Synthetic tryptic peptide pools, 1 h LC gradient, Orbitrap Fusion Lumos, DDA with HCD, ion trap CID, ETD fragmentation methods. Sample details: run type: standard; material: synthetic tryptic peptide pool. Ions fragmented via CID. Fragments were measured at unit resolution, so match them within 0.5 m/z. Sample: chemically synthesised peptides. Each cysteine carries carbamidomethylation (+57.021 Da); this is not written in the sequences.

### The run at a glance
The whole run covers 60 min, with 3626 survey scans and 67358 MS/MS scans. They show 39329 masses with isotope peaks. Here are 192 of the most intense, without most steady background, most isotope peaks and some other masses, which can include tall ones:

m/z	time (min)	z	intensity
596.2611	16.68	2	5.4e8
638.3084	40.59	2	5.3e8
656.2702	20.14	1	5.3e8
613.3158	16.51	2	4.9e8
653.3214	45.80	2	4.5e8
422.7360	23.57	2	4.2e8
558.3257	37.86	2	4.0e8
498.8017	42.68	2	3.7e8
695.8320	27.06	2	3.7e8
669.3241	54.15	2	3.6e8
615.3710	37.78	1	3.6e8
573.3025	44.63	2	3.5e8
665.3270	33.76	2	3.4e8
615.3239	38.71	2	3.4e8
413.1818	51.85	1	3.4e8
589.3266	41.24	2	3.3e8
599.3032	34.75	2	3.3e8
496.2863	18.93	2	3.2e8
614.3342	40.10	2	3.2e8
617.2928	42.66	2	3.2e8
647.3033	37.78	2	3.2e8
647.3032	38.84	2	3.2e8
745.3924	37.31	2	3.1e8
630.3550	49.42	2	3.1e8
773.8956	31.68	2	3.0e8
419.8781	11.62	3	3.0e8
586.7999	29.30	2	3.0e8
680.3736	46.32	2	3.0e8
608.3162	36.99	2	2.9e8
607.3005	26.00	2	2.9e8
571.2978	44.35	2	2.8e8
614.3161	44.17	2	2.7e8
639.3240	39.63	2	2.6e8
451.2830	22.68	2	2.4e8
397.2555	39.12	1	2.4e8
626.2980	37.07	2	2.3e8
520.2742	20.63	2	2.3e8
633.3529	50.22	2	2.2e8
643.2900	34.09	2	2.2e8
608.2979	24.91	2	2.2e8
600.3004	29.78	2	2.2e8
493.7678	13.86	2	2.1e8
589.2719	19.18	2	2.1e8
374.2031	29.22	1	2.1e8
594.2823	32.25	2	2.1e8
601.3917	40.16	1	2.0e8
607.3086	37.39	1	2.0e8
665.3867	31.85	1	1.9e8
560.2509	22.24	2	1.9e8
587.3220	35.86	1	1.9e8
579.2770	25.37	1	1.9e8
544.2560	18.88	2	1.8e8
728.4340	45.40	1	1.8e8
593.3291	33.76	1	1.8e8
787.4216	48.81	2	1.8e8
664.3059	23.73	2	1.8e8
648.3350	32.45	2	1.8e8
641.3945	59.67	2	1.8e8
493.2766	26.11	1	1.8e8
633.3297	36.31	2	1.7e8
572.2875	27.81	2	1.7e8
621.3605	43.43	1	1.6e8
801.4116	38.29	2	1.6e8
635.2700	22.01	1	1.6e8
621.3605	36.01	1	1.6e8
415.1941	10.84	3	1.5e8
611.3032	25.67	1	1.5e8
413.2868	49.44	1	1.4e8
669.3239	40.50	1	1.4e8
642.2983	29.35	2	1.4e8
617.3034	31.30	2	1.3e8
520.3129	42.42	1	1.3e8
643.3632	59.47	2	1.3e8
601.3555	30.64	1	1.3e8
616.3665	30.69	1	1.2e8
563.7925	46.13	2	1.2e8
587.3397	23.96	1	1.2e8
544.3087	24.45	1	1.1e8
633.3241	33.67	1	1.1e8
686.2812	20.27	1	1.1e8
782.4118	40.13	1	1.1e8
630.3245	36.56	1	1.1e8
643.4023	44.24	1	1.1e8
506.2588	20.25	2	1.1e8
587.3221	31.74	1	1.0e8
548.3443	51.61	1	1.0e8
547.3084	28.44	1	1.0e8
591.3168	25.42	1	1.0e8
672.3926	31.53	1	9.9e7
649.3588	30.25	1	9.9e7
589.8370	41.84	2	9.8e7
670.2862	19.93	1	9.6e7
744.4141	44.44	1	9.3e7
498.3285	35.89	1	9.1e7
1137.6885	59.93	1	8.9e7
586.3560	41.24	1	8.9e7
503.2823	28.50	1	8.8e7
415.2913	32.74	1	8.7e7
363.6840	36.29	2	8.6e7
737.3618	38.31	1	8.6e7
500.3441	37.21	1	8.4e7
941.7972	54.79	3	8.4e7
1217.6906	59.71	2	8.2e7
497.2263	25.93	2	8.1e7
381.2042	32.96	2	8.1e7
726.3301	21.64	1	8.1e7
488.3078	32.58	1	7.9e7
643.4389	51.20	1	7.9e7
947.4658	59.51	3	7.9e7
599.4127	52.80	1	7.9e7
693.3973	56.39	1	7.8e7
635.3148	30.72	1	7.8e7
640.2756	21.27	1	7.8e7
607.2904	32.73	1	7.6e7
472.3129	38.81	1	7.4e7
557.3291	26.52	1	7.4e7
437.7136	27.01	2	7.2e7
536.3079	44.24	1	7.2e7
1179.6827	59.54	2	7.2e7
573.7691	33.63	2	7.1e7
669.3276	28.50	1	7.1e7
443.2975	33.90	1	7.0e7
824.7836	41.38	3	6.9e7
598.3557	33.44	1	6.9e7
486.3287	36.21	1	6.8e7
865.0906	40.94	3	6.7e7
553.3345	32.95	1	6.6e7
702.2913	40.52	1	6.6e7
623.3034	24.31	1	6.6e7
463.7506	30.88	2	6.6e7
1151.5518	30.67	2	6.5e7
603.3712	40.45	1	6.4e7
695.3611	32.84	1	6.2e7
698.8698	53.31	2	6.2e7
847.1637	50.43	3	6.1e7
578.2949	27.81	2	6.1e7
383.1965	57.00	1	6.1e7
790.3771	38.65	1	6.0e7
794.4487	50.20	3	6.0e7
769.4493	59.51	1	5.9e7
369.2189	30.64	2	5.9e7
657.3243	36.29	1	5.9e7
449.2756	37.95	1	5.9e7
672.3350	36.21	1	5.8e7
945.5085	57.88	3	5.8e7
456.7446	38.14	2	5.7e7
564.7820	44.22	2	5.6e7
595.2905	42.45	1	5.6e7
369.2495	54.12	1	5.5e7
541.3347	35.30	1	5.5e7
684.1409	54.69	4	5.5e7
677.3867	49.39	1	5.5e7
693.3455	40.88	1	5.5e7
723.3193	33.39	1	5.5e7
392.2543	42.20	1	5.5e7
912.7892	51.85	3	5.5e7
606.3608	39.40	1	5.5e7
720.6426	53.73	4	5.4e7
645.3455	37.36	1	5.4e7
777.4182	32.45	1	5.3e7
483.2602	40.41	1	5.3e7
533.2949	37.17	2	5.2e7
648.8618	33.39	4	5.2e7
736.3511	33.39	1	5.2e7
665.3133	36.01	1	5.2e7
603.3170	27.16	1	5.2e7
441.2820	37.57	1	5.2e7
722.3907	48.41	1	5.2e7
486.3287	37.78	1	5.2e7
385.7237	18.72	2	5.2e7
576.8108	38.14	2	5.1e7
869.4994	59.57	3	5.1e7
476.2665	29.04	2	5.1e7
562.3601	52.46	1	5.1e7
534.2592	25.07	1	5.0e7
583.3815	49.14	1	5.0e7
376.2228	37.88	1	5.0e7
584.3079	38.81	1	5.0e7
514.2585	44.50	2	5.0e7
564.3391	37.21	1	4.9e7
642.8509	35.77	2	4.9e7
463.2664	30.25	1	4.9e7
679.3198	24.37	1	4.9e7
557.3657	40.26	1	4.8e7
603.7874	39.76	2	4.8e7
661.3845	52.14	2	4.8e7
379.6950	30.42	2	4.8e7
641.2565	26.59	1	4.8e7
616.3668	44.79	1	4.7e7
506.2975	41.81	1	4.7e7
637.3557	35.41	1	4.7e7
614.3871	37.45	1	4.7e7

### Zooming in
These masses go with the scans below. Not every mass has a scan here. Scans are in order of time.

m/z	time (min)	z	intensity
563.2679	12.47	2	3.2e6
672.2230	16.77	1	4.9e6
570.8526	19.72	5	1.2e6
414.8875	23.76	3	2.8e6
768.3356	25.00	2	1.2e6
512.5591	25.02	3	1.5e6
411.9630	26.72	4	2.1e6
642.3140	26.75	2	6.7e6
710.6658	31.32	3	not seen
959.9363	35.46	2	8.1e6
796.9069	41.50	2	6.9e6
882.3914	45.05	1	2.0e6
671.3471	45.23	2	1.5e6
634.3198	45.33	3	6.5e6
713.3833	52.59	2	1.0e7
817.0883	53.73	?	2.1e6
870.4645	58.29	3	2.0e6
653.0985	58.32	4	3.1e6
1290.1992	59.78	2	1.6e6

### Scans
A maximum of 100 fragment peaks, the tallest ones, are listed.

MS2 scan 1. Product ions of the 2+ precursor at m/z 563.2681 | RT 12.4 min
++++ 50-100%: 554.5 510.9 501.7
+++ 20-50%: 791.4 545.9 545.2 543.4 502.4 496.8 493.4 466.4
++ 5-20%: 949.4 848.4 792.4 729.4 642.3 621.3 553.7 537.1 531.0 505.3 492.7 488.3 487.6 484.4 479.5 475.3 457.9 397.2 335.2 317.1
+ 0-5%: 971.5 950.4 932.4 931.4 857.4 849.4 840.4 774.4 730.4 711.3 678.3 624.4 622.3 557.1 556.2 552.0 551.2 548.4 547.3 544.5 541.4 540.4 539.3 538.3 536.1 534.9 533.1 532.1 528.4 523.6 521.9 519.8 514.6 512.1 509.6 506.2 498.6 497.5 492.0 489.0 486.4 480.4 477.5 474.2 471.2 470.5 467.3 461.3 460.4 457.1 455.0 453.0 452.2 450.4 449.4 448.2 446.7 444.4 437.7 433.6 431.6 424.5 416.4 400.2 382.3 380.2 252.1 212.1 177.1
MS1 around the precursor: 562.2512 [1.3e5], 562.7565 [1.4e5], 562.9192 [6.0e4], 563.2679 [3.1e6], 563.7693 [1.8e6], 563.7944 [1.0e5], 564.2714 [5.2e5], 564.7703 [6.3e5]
Proposed peptide: GPNQSHGIGTAS
Chance of being right: 99%
Assignments:
m/z 177.1: y2
m/z 335.2: y4
m/z 448.2: y5
m/z 505.3: y6
m/z 642.3: y7
m/z 729.4: y8
m/z 857.4: y9
m/z 971.5: y10
m/z 397.2: b4
m/z 484.4: b5
m/z 621.3: b6
m/z 678.3: b7
m/z 791.4: b8
m/z 848.4: b9
m/z 949.4: b10
m/z 475.3: b10^2
m/z 510.9: b11^2
m/z 317.1: y4-H2O
m/z 380.2: b4-NH3
m/z 774.4: b8-NH3
m/z 931.4: b10-H2O
m/z 501.7: b11-H2O^2
m/z 554.5: precursor-H2O^2
m/z 506.2: y6 M+1
m/z 622.3: b6 M+1
m/z 730.4: y8 M+1
m/z 792.4: b8 M+1
m/z 849.4: b9 M+1
m/z 950.4: b10 M+1

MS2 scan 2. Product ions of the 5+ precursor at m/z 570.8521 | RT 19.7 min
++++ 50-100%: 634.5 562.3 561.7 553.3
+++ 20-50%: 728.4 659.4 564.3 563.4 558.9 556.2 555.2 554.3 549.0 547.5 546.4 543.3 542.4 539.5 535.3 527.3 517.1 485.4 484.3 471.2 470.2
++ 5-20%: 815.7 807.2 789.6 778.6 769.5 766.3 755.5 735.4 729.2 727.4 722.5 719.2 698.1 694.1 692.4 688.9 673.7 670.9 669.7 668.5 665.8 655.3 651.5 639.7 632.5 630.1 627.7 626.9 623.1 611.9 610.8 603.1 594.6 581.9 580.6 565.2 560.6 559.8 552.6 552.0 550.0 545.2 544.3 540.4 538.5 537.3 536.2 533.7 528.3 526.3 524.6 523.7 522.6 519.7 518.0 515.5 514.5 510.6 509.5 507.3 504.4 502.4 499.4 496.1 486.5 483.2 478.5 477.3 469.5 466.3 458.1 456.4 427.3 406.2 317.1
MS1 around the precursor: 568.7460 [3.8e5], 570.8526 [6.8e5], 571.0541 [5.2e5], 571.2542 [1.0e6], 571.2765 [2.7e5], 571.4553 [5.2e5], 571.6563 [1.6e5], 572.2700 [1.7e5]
Proposed peptide: CGVCGHDLAHLSSPHEHQCLAGHDR
Chance of being right: 99%
Assignments:
m/z 427.3: y3
m/z 484.3: y4
m/z 668.5: y6
m/z 317.1: b3

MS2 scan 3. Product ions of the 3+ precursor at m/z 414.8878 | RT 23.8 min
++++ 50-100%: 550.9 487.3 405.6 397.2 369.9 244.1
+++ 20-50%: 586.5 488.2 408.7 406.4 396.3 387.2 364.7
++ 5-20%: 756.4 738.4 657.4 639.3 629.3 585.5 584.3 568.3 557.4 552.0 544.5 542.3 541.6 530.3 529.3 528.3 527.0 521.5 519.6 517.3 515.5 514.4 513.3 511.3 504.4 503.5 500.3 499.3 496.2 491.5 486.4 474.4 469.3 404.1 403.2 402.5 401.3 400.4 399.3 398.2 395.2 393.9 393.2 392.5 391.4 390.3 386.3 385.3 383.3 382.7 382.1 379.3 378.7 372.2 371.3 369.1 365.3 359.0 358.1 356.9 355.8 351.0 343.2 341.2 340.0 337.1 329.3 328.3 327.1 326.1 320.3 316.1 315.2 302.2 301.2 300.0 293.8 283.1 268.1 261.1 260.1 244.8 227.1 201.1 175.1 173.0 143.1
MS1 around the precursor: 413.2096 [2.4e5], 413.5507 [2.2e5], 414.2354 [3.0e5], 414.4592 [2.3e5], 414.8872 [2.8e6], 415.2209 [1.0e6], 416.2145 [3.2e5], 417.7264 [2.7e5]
Proposed peptide: AAYHLTVPENK
Chance of being right: 99%
Assignments:
m/z 261.1: y2
m/z 390.3: y3
m/z 487.3: y4
m/z 550.9: y9^2
m/z 143.1: b2
m/z 657.4: b6
m/z 329.3: b6^2
m/z 756.4: b7
m/z 378.7: b7^2
m/z 369.9: b7-H2O^2
m/z 244.1: y4^2 or y2-NH3
m/z 586.5: y10^2 or y5
m/z 488.2: y4 M+1

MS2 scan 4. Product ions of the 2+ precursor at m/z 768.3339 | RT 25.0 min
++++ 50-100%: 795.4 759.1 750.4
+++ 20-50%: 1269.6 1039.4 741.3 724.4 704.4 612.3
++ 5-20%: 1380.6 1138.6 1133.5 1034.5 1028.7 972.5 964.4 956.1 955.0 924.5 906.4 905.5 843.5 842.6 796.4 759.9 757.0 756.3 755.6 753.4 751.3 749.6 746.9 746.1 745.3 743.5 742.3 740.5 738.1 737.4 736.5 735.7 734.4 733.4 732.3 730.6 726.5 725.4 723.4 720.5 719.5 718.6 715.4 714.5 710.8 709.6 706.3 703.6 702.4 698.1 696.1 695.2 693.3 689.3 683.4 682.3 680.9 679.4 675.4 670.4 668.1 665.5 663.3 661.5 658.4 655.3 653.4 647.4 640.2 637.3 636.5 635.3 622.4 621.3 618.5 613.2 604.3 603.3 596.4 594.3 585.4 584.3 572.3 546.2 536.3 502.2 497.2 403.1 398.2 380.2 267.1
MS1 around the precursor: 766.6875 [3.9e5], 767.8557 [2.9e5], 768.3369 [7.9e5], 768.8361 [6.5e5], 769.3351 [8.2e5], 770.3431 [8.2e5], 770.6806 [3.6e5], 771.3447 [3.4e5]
Proposed peptide: HEMVDEPPVVCSH
Chance of being right: 99%
Assignments:
m/z 403.1: y3
m/z 502.2: y4
m/z 795.4: y7
m/z 924.5: y8
m/z 1039.4: y9
m/z 1138.6: y10
m/z 1269.6: y11
m/z 635.3: y11^2
m/z 267.1: b2
m/z 398.2: b3
m/z 497.2: b4
m/z 612.3: b5
m/z 741.3: b6
m/z 1034.5: b9
m/z 1133.5: b10
m/z 906.4: y8-H2O
m/z 380.2: b3-H2O
m/z 594.3: b5-H2O
m/z 723.4: b6-H2O
m/z 584.3: a5
m/z 759.1: precursor-H2O^2
m/z 613.2: b5 M+1
m/z 742.3: b6 M+1
m/z 796.4: y7 M+1

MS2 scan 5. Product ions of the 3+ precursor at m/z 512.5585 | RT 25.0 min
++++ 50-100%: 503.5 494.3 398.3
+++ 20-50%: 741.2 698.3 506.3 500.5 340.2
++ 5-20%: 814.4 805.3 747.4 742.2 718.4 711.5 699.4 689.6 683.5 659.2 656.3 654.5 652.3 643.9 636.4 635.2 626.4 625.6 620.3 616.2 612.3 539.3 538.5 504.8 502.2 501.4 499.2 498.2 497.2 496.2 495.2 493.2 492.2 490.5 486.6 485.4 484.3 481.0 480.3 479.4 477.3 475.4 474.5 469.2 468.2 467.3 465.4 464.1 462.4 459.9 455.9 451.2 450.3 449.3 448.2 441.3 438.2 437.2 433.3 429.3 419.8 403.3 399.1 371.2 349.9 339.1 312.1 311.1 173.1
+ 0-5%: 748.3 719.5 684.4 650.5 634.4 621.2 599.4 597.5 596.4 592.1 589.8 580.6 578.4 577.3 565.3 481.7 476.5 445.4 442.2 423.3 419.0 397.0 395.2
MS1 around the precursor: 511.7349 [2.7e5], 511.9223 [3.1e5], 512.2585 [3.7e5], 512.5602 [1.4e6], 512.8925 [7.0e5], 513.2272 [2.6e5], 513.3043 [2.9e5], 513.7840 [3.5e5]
The same neutral mass as scan 4, in a different charge state and at about the same time. Shared peaks include scan 4's b4, b5, b6 and y4.
Proposed peptide: HEMVDEPPVVCSH
Chance of being right: 99%
Assignments:
m/z 502.2: y4
m/z 698.3: y6
m/z 398.3: y7^2
m/z 497.2: b4
m/z 612.3: b5
m/z 741.2: b6
m/z 419.8: b7^2
m/z 468.2: b8^2
m/z 484.3: y4-H2O
m/z 699.4: y6 M+1
m/z 742.2: b6 M+1

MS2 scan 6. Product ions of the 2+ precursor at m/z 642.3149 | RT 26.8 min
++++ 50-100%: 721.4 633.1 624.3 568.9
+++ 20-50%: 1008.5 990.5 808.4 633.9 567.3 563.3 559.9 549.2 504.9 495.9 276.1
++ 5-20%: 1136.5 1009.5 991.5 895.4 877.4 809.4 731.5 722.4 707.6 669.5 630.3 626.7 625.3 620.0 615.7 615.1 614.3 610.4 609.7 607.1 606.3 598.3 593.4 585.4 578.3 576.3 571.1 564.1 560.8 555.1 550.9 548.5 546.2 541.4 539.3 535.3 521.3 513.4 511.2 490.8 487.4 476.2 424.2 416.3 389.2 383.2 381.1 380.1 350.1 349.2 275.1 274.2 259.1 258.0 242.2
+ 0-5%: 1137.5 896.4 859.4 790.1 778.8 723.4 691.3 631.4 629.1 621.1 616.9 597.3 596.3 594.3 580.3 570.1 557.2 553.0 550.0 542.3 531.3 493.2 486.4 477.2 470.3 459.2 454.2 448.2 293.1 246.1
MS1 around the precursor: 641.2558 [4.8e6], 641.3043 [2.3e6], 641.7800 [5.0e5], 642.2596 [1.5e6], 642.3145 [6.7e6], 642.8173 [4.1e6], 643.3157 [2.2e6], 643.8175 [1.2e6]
Proposed peptide: DVQHLQSSLQE
Chance of being right: 99%
Assignments:
m/z 276.1: y2
m/z 389.2: y3
m/z 476.2: y4
m/z 563.3: y5
m/z 691.3: y6
m/z 535.3: y9^2
m/z 593.4: b5
m/z 721.4: b6
m/z 808.4: b7
m/z 895.4: b8
m/z 1008.5: b9
m/z 504.9: b9^2
m/z 1136.5: b10
m/z 568.9: b10^2
m/z 258.0: y2-H2O
m/z 459.2: y4-NH3
m/z 546.2: y5-NH3
m/z 877.4: b8-H2O
m/z 990.5: b9-H2O
m/z 633.1: precursor-H2O^2
m/z 477.2: y4 M+1
m/z 564.1: y5 M+1
m/z 594.3: b5 M+1
m/z 722.4: b6 M+1
m/z 809.4: b7 M+1
m/z 896.4: b8 M+1
m/z 1009.5: b9 M+1
m/z 1137.5: b10 M+1

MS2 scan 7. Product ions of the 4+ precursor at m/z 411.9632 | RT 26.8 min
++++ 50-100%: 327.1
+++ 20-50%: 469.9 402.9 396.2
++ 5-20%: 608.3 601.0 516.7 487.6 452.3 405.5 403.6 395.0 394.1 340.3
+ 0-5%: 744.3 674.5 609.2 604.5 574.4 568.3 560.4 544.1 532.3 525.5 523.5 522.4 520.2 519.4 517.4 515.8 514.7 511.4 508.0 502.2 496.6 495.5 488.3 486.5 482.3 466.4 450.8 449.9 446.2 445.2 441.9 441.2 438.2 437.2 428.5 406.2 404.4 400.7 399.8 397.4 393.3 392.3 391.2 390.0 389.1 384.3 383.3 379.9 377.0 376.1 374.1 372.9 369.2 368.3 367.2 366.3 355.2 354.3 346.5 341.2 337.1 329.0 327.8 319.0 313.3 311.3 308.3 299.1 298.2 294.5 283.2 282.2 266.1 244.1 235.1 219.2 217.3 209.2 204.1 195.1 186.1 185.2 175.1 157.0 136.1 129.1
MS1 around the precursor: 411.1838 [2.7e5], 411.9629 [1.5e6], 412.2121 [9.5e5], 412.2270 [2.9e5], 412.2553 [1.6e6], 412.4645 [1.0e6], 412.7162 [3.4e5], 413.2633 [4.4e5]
Proposed peptide: PSLM(+15.99)YVGHAVHYVR
Chance of being right: 99%
Assignments:
m/z 437.2: y3
m/z 469.9: y8^2
m/z 519.4: y9^2
m/z 601.0: y10^2
m/z 674.5: y11^2
m/z 516.7: y13^3
m/z 445.2: b4
m/z 608.3: b5
m/z 403.6: b11^3
m/z 136.1: Y immonium
m/z 438.2: y3 M+1
m/z 446.2: b4 M+1
m/z 609.2: b5 M+1

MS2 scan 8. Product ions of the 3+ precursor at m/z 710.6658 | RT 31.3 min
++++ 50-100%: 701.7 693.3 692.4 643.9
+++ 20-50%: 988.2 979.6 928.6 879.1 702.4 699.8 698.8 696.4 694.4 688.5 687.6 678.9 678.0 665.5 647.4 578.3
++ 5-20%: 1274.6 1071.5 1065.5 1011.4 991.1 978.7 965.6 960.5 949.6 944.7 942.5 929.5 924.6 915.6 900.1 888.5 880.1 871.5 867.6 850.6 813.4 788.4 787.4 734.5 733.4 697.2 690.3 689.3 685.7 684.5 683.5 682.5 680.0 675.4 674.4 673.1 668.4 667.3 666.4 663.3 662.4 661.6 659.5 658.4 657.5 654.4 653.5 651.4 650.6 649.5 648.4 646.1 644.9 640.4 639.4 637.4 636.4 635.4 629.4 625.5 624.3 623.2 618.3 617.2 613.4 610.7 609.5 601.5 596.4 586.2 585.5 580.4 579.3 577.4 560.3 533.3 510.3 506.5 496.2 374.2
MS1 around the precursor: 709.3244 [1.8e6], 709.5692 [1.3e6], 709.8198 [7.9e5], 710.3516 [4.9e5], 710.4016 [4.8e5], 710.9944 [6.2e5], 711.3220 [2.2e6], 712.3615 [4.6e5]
Proposed peptide: CNVCELHFKESSELLQH
Chance of being right: 99%
Assignments:
m/z 510.3: y4
m/z 639.4: y5
m/z 813.4: y7
m/z 942.5: y8
m/z 609.5: y10^2
m/z 678.0: y11^2
m/z 734.5: y12^2
m/z 879.1: y14^2
m/z 928.6: y15^2
m/z 374.2: b3
m/z 659.5: b10^2
m/z 867.6: b14^2
m/z 988.2: b16^2

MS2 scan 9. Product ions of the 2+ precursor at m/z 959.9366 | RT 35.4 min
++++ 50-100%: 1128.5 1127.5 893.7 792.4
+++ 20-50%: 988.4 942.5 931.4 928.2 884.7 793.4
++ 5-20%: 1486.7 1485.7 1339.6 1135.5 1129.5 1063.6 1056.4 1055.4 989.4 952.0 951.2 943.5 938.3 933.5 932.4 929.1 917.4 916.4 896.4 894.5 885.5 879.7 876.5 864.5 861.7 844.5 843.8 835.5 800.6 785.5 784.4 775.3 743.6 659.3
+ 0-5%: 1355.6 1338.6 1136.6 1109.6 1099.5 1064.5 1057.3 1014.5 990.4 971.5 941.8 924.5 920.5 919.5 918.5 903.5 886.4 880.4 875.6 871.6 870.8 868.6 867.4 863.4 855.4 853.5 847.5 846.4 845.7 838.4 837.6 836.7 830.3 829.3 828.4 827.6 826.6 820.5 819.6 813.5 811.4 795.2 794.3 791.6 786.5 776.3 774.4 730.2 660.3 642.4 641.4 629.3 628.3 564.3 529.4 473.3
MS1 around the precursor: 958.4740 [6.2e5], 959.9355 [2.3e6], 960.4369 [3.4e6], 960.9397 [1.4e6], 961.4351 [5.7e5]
Proposed peptide: LPHSEGYM(+15.99)PVPNFNSVD
Chance of being right: 99%
Assignments:
m/z 792.4: y7
m/z 988.4: y9
m/z 1135.5: y10
m/z 1355.6: y12
m/z 784.4: b7
m/z 931.4: b8
m/z 1127.5: b10
m/z 1485.7: b13
m/z 800.6: b14^2
m/z 893.7: b16^2
m/z 774.4: y7-H2O
m/z 775.3: y7-NH3
m/z 971.5: y9-NH3
m/z 951.2: precursor-H2O^2
m/z 776.3: y7-NH3 M+1
m/z 793.4: y7 M+1
m/z 932.4: b8 M+1
m/z 989.4: y9 M+1
m/z 1128.5: b10 M+1
m/z 1136.6: y10 M+1
m/z 1486.7: b13 M+1

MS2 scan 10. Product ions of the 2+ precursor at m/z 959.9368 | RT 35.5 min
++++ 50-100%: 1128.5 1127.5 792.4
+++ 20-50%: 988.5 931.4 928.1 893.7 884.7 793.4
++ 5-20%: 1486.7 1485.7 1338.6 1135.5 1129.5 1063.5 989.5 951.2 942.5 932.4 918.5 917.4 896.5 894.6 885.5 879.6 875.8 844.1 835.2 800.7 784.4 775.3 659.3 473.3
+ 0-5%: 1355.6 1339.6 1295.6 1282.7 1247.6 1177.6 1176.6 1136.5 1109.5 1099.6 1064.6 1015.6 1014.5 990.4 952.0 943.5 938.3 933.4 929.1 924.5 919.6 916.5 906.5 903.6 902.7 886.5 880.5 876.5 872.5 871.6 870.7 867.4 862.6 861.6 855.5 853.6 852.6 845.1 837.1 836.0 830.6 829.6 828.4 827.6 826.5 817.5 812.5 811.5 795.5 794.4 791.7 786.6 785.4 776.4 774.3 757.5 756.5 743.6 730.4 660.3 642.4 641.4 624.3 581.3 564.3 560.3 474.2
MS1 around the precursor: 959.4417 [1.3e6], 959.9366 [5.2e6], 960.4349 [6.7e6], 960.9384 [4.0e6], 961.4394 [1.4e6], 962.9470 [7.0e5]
The same precursor as scan 9 and at about the same time. The peaks in common include scan 9's b10, b13, b14^2, b16^2, y7, y9, y10 and y12.
Proposed peptide: LPHSEGYM(+15.99)PVPNFNSVD
Chance of being right: 99%
Assignments:
m/z 581.3: y5
m/z 792.4: y7
m/z 988.5: y9
m/z 1135.5: y10
m/z 1355.6: y12
m/z 784.4: b7
m/z 931.4: b8
m/z 1127.5: b10
m/z 1338.6: b12
m/z 1485.7: b13
m/z 800.7: b14^2
m/z 844.1: b15^2
m/z 893.7: b16^2
m/z 774.3: y7-H2O
m/z 775.3: y7-NH3
m/z 1109.5: b10-H2O
m/z 951.2: precursor-H2O^2
m/z 776.4: y7-NH3 M+1
m/z 785.4: b7 M+1
m/z 793.4: y7 M+1
m/z 932.4: b8 M+1
m/z 989.5: y9 M+1
m/z 1128.5: b10 M+1
m/z 1136.5: y10 M+1
m/z 1339.6: b12 M+1

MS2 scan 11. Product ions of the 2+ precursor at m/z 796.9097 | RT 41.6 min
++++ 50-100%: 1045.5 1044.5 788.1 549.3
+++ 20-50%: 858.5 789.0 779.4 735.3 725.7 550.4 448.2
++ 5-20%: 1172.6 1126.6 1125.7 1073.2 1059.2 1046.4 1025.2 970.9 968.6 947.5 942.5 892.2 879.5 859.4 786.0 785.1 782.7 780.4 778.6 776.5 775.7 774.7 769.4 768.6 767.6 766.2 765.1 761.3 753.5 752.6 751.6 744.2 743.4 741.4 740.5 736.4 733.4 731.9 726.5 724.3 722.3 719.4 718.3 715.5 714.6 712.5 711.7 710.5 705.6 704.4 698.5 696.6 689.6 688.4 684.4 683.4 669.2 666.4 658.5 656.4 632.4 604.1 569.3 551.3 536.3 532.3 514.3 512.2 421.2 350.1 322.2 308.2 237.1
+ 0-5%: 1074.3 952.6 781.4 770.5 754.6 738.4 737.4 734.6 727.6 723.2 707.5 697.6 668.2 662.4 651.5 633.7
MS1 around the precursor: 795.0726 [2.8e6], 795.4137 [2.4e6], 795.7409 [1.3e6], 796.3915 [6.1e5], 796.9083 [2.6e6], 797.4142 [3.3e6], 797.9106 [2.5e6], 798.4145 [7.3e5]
Proposed peptide: GHLLQPPDPGLTSNF
Chance of being right: 99%
Assignments:
m/z 735.3: y7
m/z 947.5: y9
m/z 1044.5: y10
m/z 1172.6: y11
m/z 308.2: b3
m/z 421.2: b4
m/z 549.3: b5
m/z 743.4: b7
m/z 858.5: b8
m/z 1125.7: b11
m/z 714.6: b14^2
m/z 350.1: y3-NH3
m/z 718.3: y7-NH3
m/z 532.3: b5-NH3
m/z 788.1: precursor-H2O^2
m/z 550.4: b5 M+1
m/z 736.4: y7 M+1
m/z 859.4: b8 M+1
m/z 1045.5: y10 M+1
m/z 1126.6: b11 M+1

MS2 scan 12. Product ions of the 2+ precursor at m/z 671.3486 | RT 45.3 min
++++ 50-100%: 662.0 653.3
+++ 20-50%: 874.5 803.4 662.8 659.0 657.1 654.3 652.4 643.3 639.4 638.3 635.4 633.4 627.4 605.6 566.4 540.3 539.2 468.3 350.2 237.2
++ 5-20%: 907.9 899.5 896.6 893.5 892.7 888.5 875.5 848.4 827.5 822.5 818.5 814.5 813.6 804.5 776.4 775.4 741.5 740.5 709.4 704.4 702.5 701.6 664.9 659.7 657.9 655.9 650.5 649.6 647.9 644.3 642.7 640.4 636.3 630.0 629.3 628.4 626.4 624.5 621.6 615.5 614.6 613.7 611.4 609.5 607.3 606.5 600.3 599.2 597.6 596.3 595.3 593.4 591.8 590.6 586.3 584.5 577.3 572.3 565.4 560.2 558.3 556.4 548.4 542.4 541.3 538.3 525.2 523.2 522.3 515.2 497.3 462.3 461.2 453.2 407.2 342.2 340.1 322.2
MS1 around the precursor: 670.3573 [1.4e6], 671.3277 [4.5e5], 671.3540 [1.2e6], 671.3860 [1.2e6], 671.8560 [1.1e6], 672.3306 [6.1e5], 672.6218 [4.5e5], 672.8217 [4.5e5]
Proposed peptide: VFCLLAVAPGAHS
Chance of being right: 90%
Assignments:
m/z 468.3: y5
m/z 539.2: y6
m/z 638.3: y7
m/z 709.4: y8
m/z 822.5: y9
m/z 407.2: b3
m/z 633.4: b5
m/z 704.4: b6
m/z 803.4: b7
m/z 874.5: b8
m/z 662.0: precursor-H2O^2
m/z 804.5: b7 M+1
m/z 875.5: b8 M+1

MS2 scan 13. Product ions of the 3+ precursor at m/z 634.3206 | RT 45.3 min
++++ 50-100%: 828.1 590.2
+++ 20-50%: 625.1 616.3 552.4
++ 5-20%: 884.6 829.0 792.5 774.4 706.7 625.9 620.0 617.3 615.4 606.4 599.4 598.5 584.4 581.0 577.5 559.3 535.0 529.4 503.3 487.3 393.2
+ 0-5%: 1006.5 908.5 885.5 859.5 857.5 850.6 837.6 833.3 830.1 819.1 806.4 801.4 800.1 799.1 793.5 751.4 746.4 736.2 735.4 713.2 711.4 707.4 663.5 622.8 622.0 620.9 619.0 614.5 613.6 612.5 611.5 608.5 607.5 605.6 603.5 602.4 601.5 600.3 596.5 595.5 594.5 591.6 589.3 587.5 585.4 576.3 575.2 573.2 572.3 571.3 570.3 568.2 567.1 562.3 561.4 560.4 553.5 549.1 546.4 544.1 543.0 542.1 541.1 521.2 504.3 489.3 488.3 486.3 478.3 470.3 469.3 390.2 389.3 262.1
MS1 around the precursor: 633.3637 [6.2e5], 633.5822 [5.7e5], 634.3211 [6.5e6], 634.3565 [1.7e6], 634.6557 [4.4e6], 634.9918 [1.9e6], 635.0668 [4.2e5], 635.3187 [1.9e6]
Proposed peptide: LHIDMTPFLKESGNALD
Chance of being right: 99%
Assignments:
m/z 489.3: y5
m/z 711.4: b6
m/z 706.7: b12^2
m/z 792.5: b14^2
m/z 828.1: b15^2
m/z 552.4: b15^3
m/z 884.6: b16^2
m/z 590.2: b16^3 or b10-H2O^2

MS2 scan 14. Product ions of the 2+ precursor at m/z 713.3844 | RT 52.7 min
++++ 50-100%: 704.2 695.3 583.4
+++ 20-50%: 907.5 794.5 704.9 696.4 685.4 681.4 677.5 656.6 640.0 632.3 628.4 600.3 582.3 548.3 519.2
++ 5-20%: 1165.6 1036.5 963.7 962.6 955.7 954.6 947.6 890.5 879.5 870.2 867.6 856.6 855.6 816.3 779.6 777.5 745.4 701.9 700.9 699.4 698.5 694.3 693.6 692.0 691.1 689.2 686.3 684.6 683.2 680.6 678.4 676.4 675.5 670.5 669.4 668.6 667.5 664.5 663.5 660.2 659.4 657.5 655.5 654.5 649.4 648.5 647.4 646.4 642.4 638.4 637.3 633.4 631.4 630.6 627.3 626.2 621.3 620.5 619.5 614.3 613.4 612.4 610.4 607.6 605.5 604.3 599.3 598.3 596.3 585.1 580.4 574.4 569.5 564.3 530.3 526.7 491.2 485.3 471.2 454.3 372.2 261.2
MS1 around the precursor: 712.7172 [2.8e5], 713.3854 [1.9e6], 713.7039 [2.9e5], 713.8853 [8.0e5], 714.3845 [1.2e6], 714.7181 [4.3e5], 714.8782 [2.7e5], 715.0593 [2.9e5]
Proposed peptide: QRDPLALIEELE
Chance of being right: 99%
Assignments:
m/z 261.2: y2
m/z 519.2: y4
m/z 632.3: y5
m/z 745.4: y6
m/z 610.4: b5
m/z 681.4: b6
m/z 794.5: b7
m/z 907.5: b8
m/z 454.3: b8^2
m/z 1036.5: b9
m/z 1165.6: b10
m/z 583.4: b10^2
m/z 640.0: b11^2
m/z 614.3: y5-H2O
m/z 890.5: b8-NH3
m/z 582.3: a5
m/z 372.2: a3 or y3-H2O
m/z 704.2: precursor-H2O^2
m/z 633.4: y5 M+1

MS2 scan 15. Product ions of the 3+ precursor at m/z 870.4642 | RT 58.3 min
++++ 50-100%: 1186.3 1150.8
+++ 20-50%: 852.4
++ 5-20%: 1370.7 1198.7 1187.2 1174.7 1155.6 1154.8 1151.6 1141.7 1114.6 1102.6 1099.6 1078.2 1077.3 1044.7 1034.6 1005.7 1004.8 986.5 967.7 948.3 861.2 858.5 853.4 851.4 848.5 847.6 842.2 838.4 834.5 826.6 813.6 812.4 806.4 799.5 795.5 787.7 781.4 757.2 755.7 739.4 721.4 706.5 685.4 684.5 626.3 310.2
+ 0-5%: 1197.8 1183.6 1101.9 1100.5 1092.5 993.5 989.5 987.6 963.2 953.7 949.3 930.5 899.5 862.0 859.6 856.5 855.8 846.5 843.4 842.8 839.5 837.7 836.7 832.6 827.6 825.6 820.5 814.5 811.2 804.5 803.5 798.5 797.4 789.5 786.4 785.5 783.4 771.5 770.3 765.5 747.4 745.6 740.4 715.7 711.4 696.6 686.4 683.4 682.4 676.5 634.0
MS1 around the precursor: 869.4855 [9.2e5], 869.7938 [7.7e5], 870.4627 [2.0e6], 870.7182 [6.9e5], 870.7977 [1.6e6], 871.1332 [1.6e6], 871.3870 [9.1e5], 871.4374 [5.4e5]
Proposed peptide: THAPPGDTLVHLGDVLSTLYFISR
Chance of being right: 99%
Assignments:
m/z 899.5: y7
m/z 986.5: y8
m/z 1099.6: y9
m/z 1198.7: y10
m/z 1370.7: y12
m/z 1150.8: y21^2
m/z 1186.3: y22^2
m/z 310.2: b3
m/z 989.5: b10
m/z 812.4: b16^2
m/z 987.6: y8 M+1
m/z 1100.5: y9 M+1

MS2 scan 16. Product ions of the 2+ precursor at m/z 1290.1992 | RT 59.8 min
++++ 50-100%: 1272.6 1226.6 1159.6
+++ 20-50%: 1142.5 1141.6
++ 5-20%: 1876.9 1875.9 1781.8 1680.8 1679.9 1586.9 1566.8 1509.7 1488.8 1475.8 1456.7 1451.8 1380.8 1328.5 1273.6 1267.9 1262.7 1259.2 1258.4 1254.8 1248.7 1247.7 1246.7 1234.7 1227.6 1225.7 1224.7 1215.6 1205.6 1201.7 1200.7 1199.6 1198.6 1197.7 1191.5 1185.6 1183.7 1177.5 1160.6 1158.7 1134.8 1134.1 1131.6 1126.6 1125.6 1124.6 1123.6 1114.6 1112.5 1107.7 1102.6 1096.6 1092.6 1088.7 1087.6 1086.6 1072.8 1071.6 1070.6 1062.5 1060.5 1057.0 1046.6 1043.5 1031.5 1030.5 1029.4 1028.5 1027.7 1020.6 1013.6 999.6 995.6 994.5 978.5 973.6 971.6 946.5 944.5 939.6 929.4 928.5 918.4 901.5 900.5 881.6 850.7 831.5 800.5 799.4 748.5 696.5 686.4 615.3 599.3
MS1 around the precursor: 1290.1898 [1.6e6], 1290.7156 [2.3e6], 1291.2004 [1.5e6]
Proposed peptide: DPLALIEELEQEEGLTLAQLVQK
Chance of being right: 90%
Assignments:
m/z 615.3: y5
m/z 686.4: y6
m/z 799.4: y7
m/z 900.5: y8
m/z 1013.6: y9
m/z 1070.6: y10
m/z 1199.6: y11
m/z 1456.7: y13
m/z 881.6: b8
m/z 994.5: b9
m/z 1123.6: b10
m/z 1380.8: b12
m/z 1509.7: b13
m/z 1566.8: b14
m/z 1679.9: b15
m/z 1875.9: b17-H2O
m/z 901.5: y8 M+1
m/z 1071.6: y10 M+1
m/z 1124.6: b10 M+1
m/z 1200.7: y11 M+1
m/z 1680.8: b15 M+1

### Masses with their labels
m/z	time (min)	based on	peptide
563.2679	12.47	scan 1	GPNQSHGIGTAS
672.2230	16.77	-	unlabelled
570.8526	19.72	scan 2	CGVCGHDLAHLSSPHEHQCLAGHDR
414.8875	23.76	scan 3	AAYHLTVPENK
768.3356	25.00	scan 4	HEMVDEPPVVCSH
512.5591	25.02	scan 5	HEMVDEPPVVCSH
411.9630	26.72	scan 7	PSLM(+15.99)YVGHAVHYVR
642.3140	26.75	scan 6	DVQHLQSSLQE
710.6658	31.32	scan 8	CNVCELHFKESSELLQH
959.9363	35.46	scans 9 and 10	LPHSEGYM(+15.99)PVPNFNSVD
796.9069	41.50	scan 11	GHLLQPPDPGLTSNF
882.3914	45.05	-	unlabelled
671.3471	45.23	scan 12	VFCLLAVAPGAHS
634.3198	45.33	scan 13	LHIDMTPFLKESGNALD
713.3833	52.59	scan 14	QRDPLALIEELE
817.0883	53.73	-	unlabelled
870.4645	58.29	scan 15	THAPPGDTLVHLGDVLSTLYFISR
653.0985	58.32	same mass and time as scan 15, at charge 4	THAPPGDTLVHLGDVLSTLYFISR
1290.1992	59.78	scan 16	DPLALIEELEQEEGLTLAQLVQK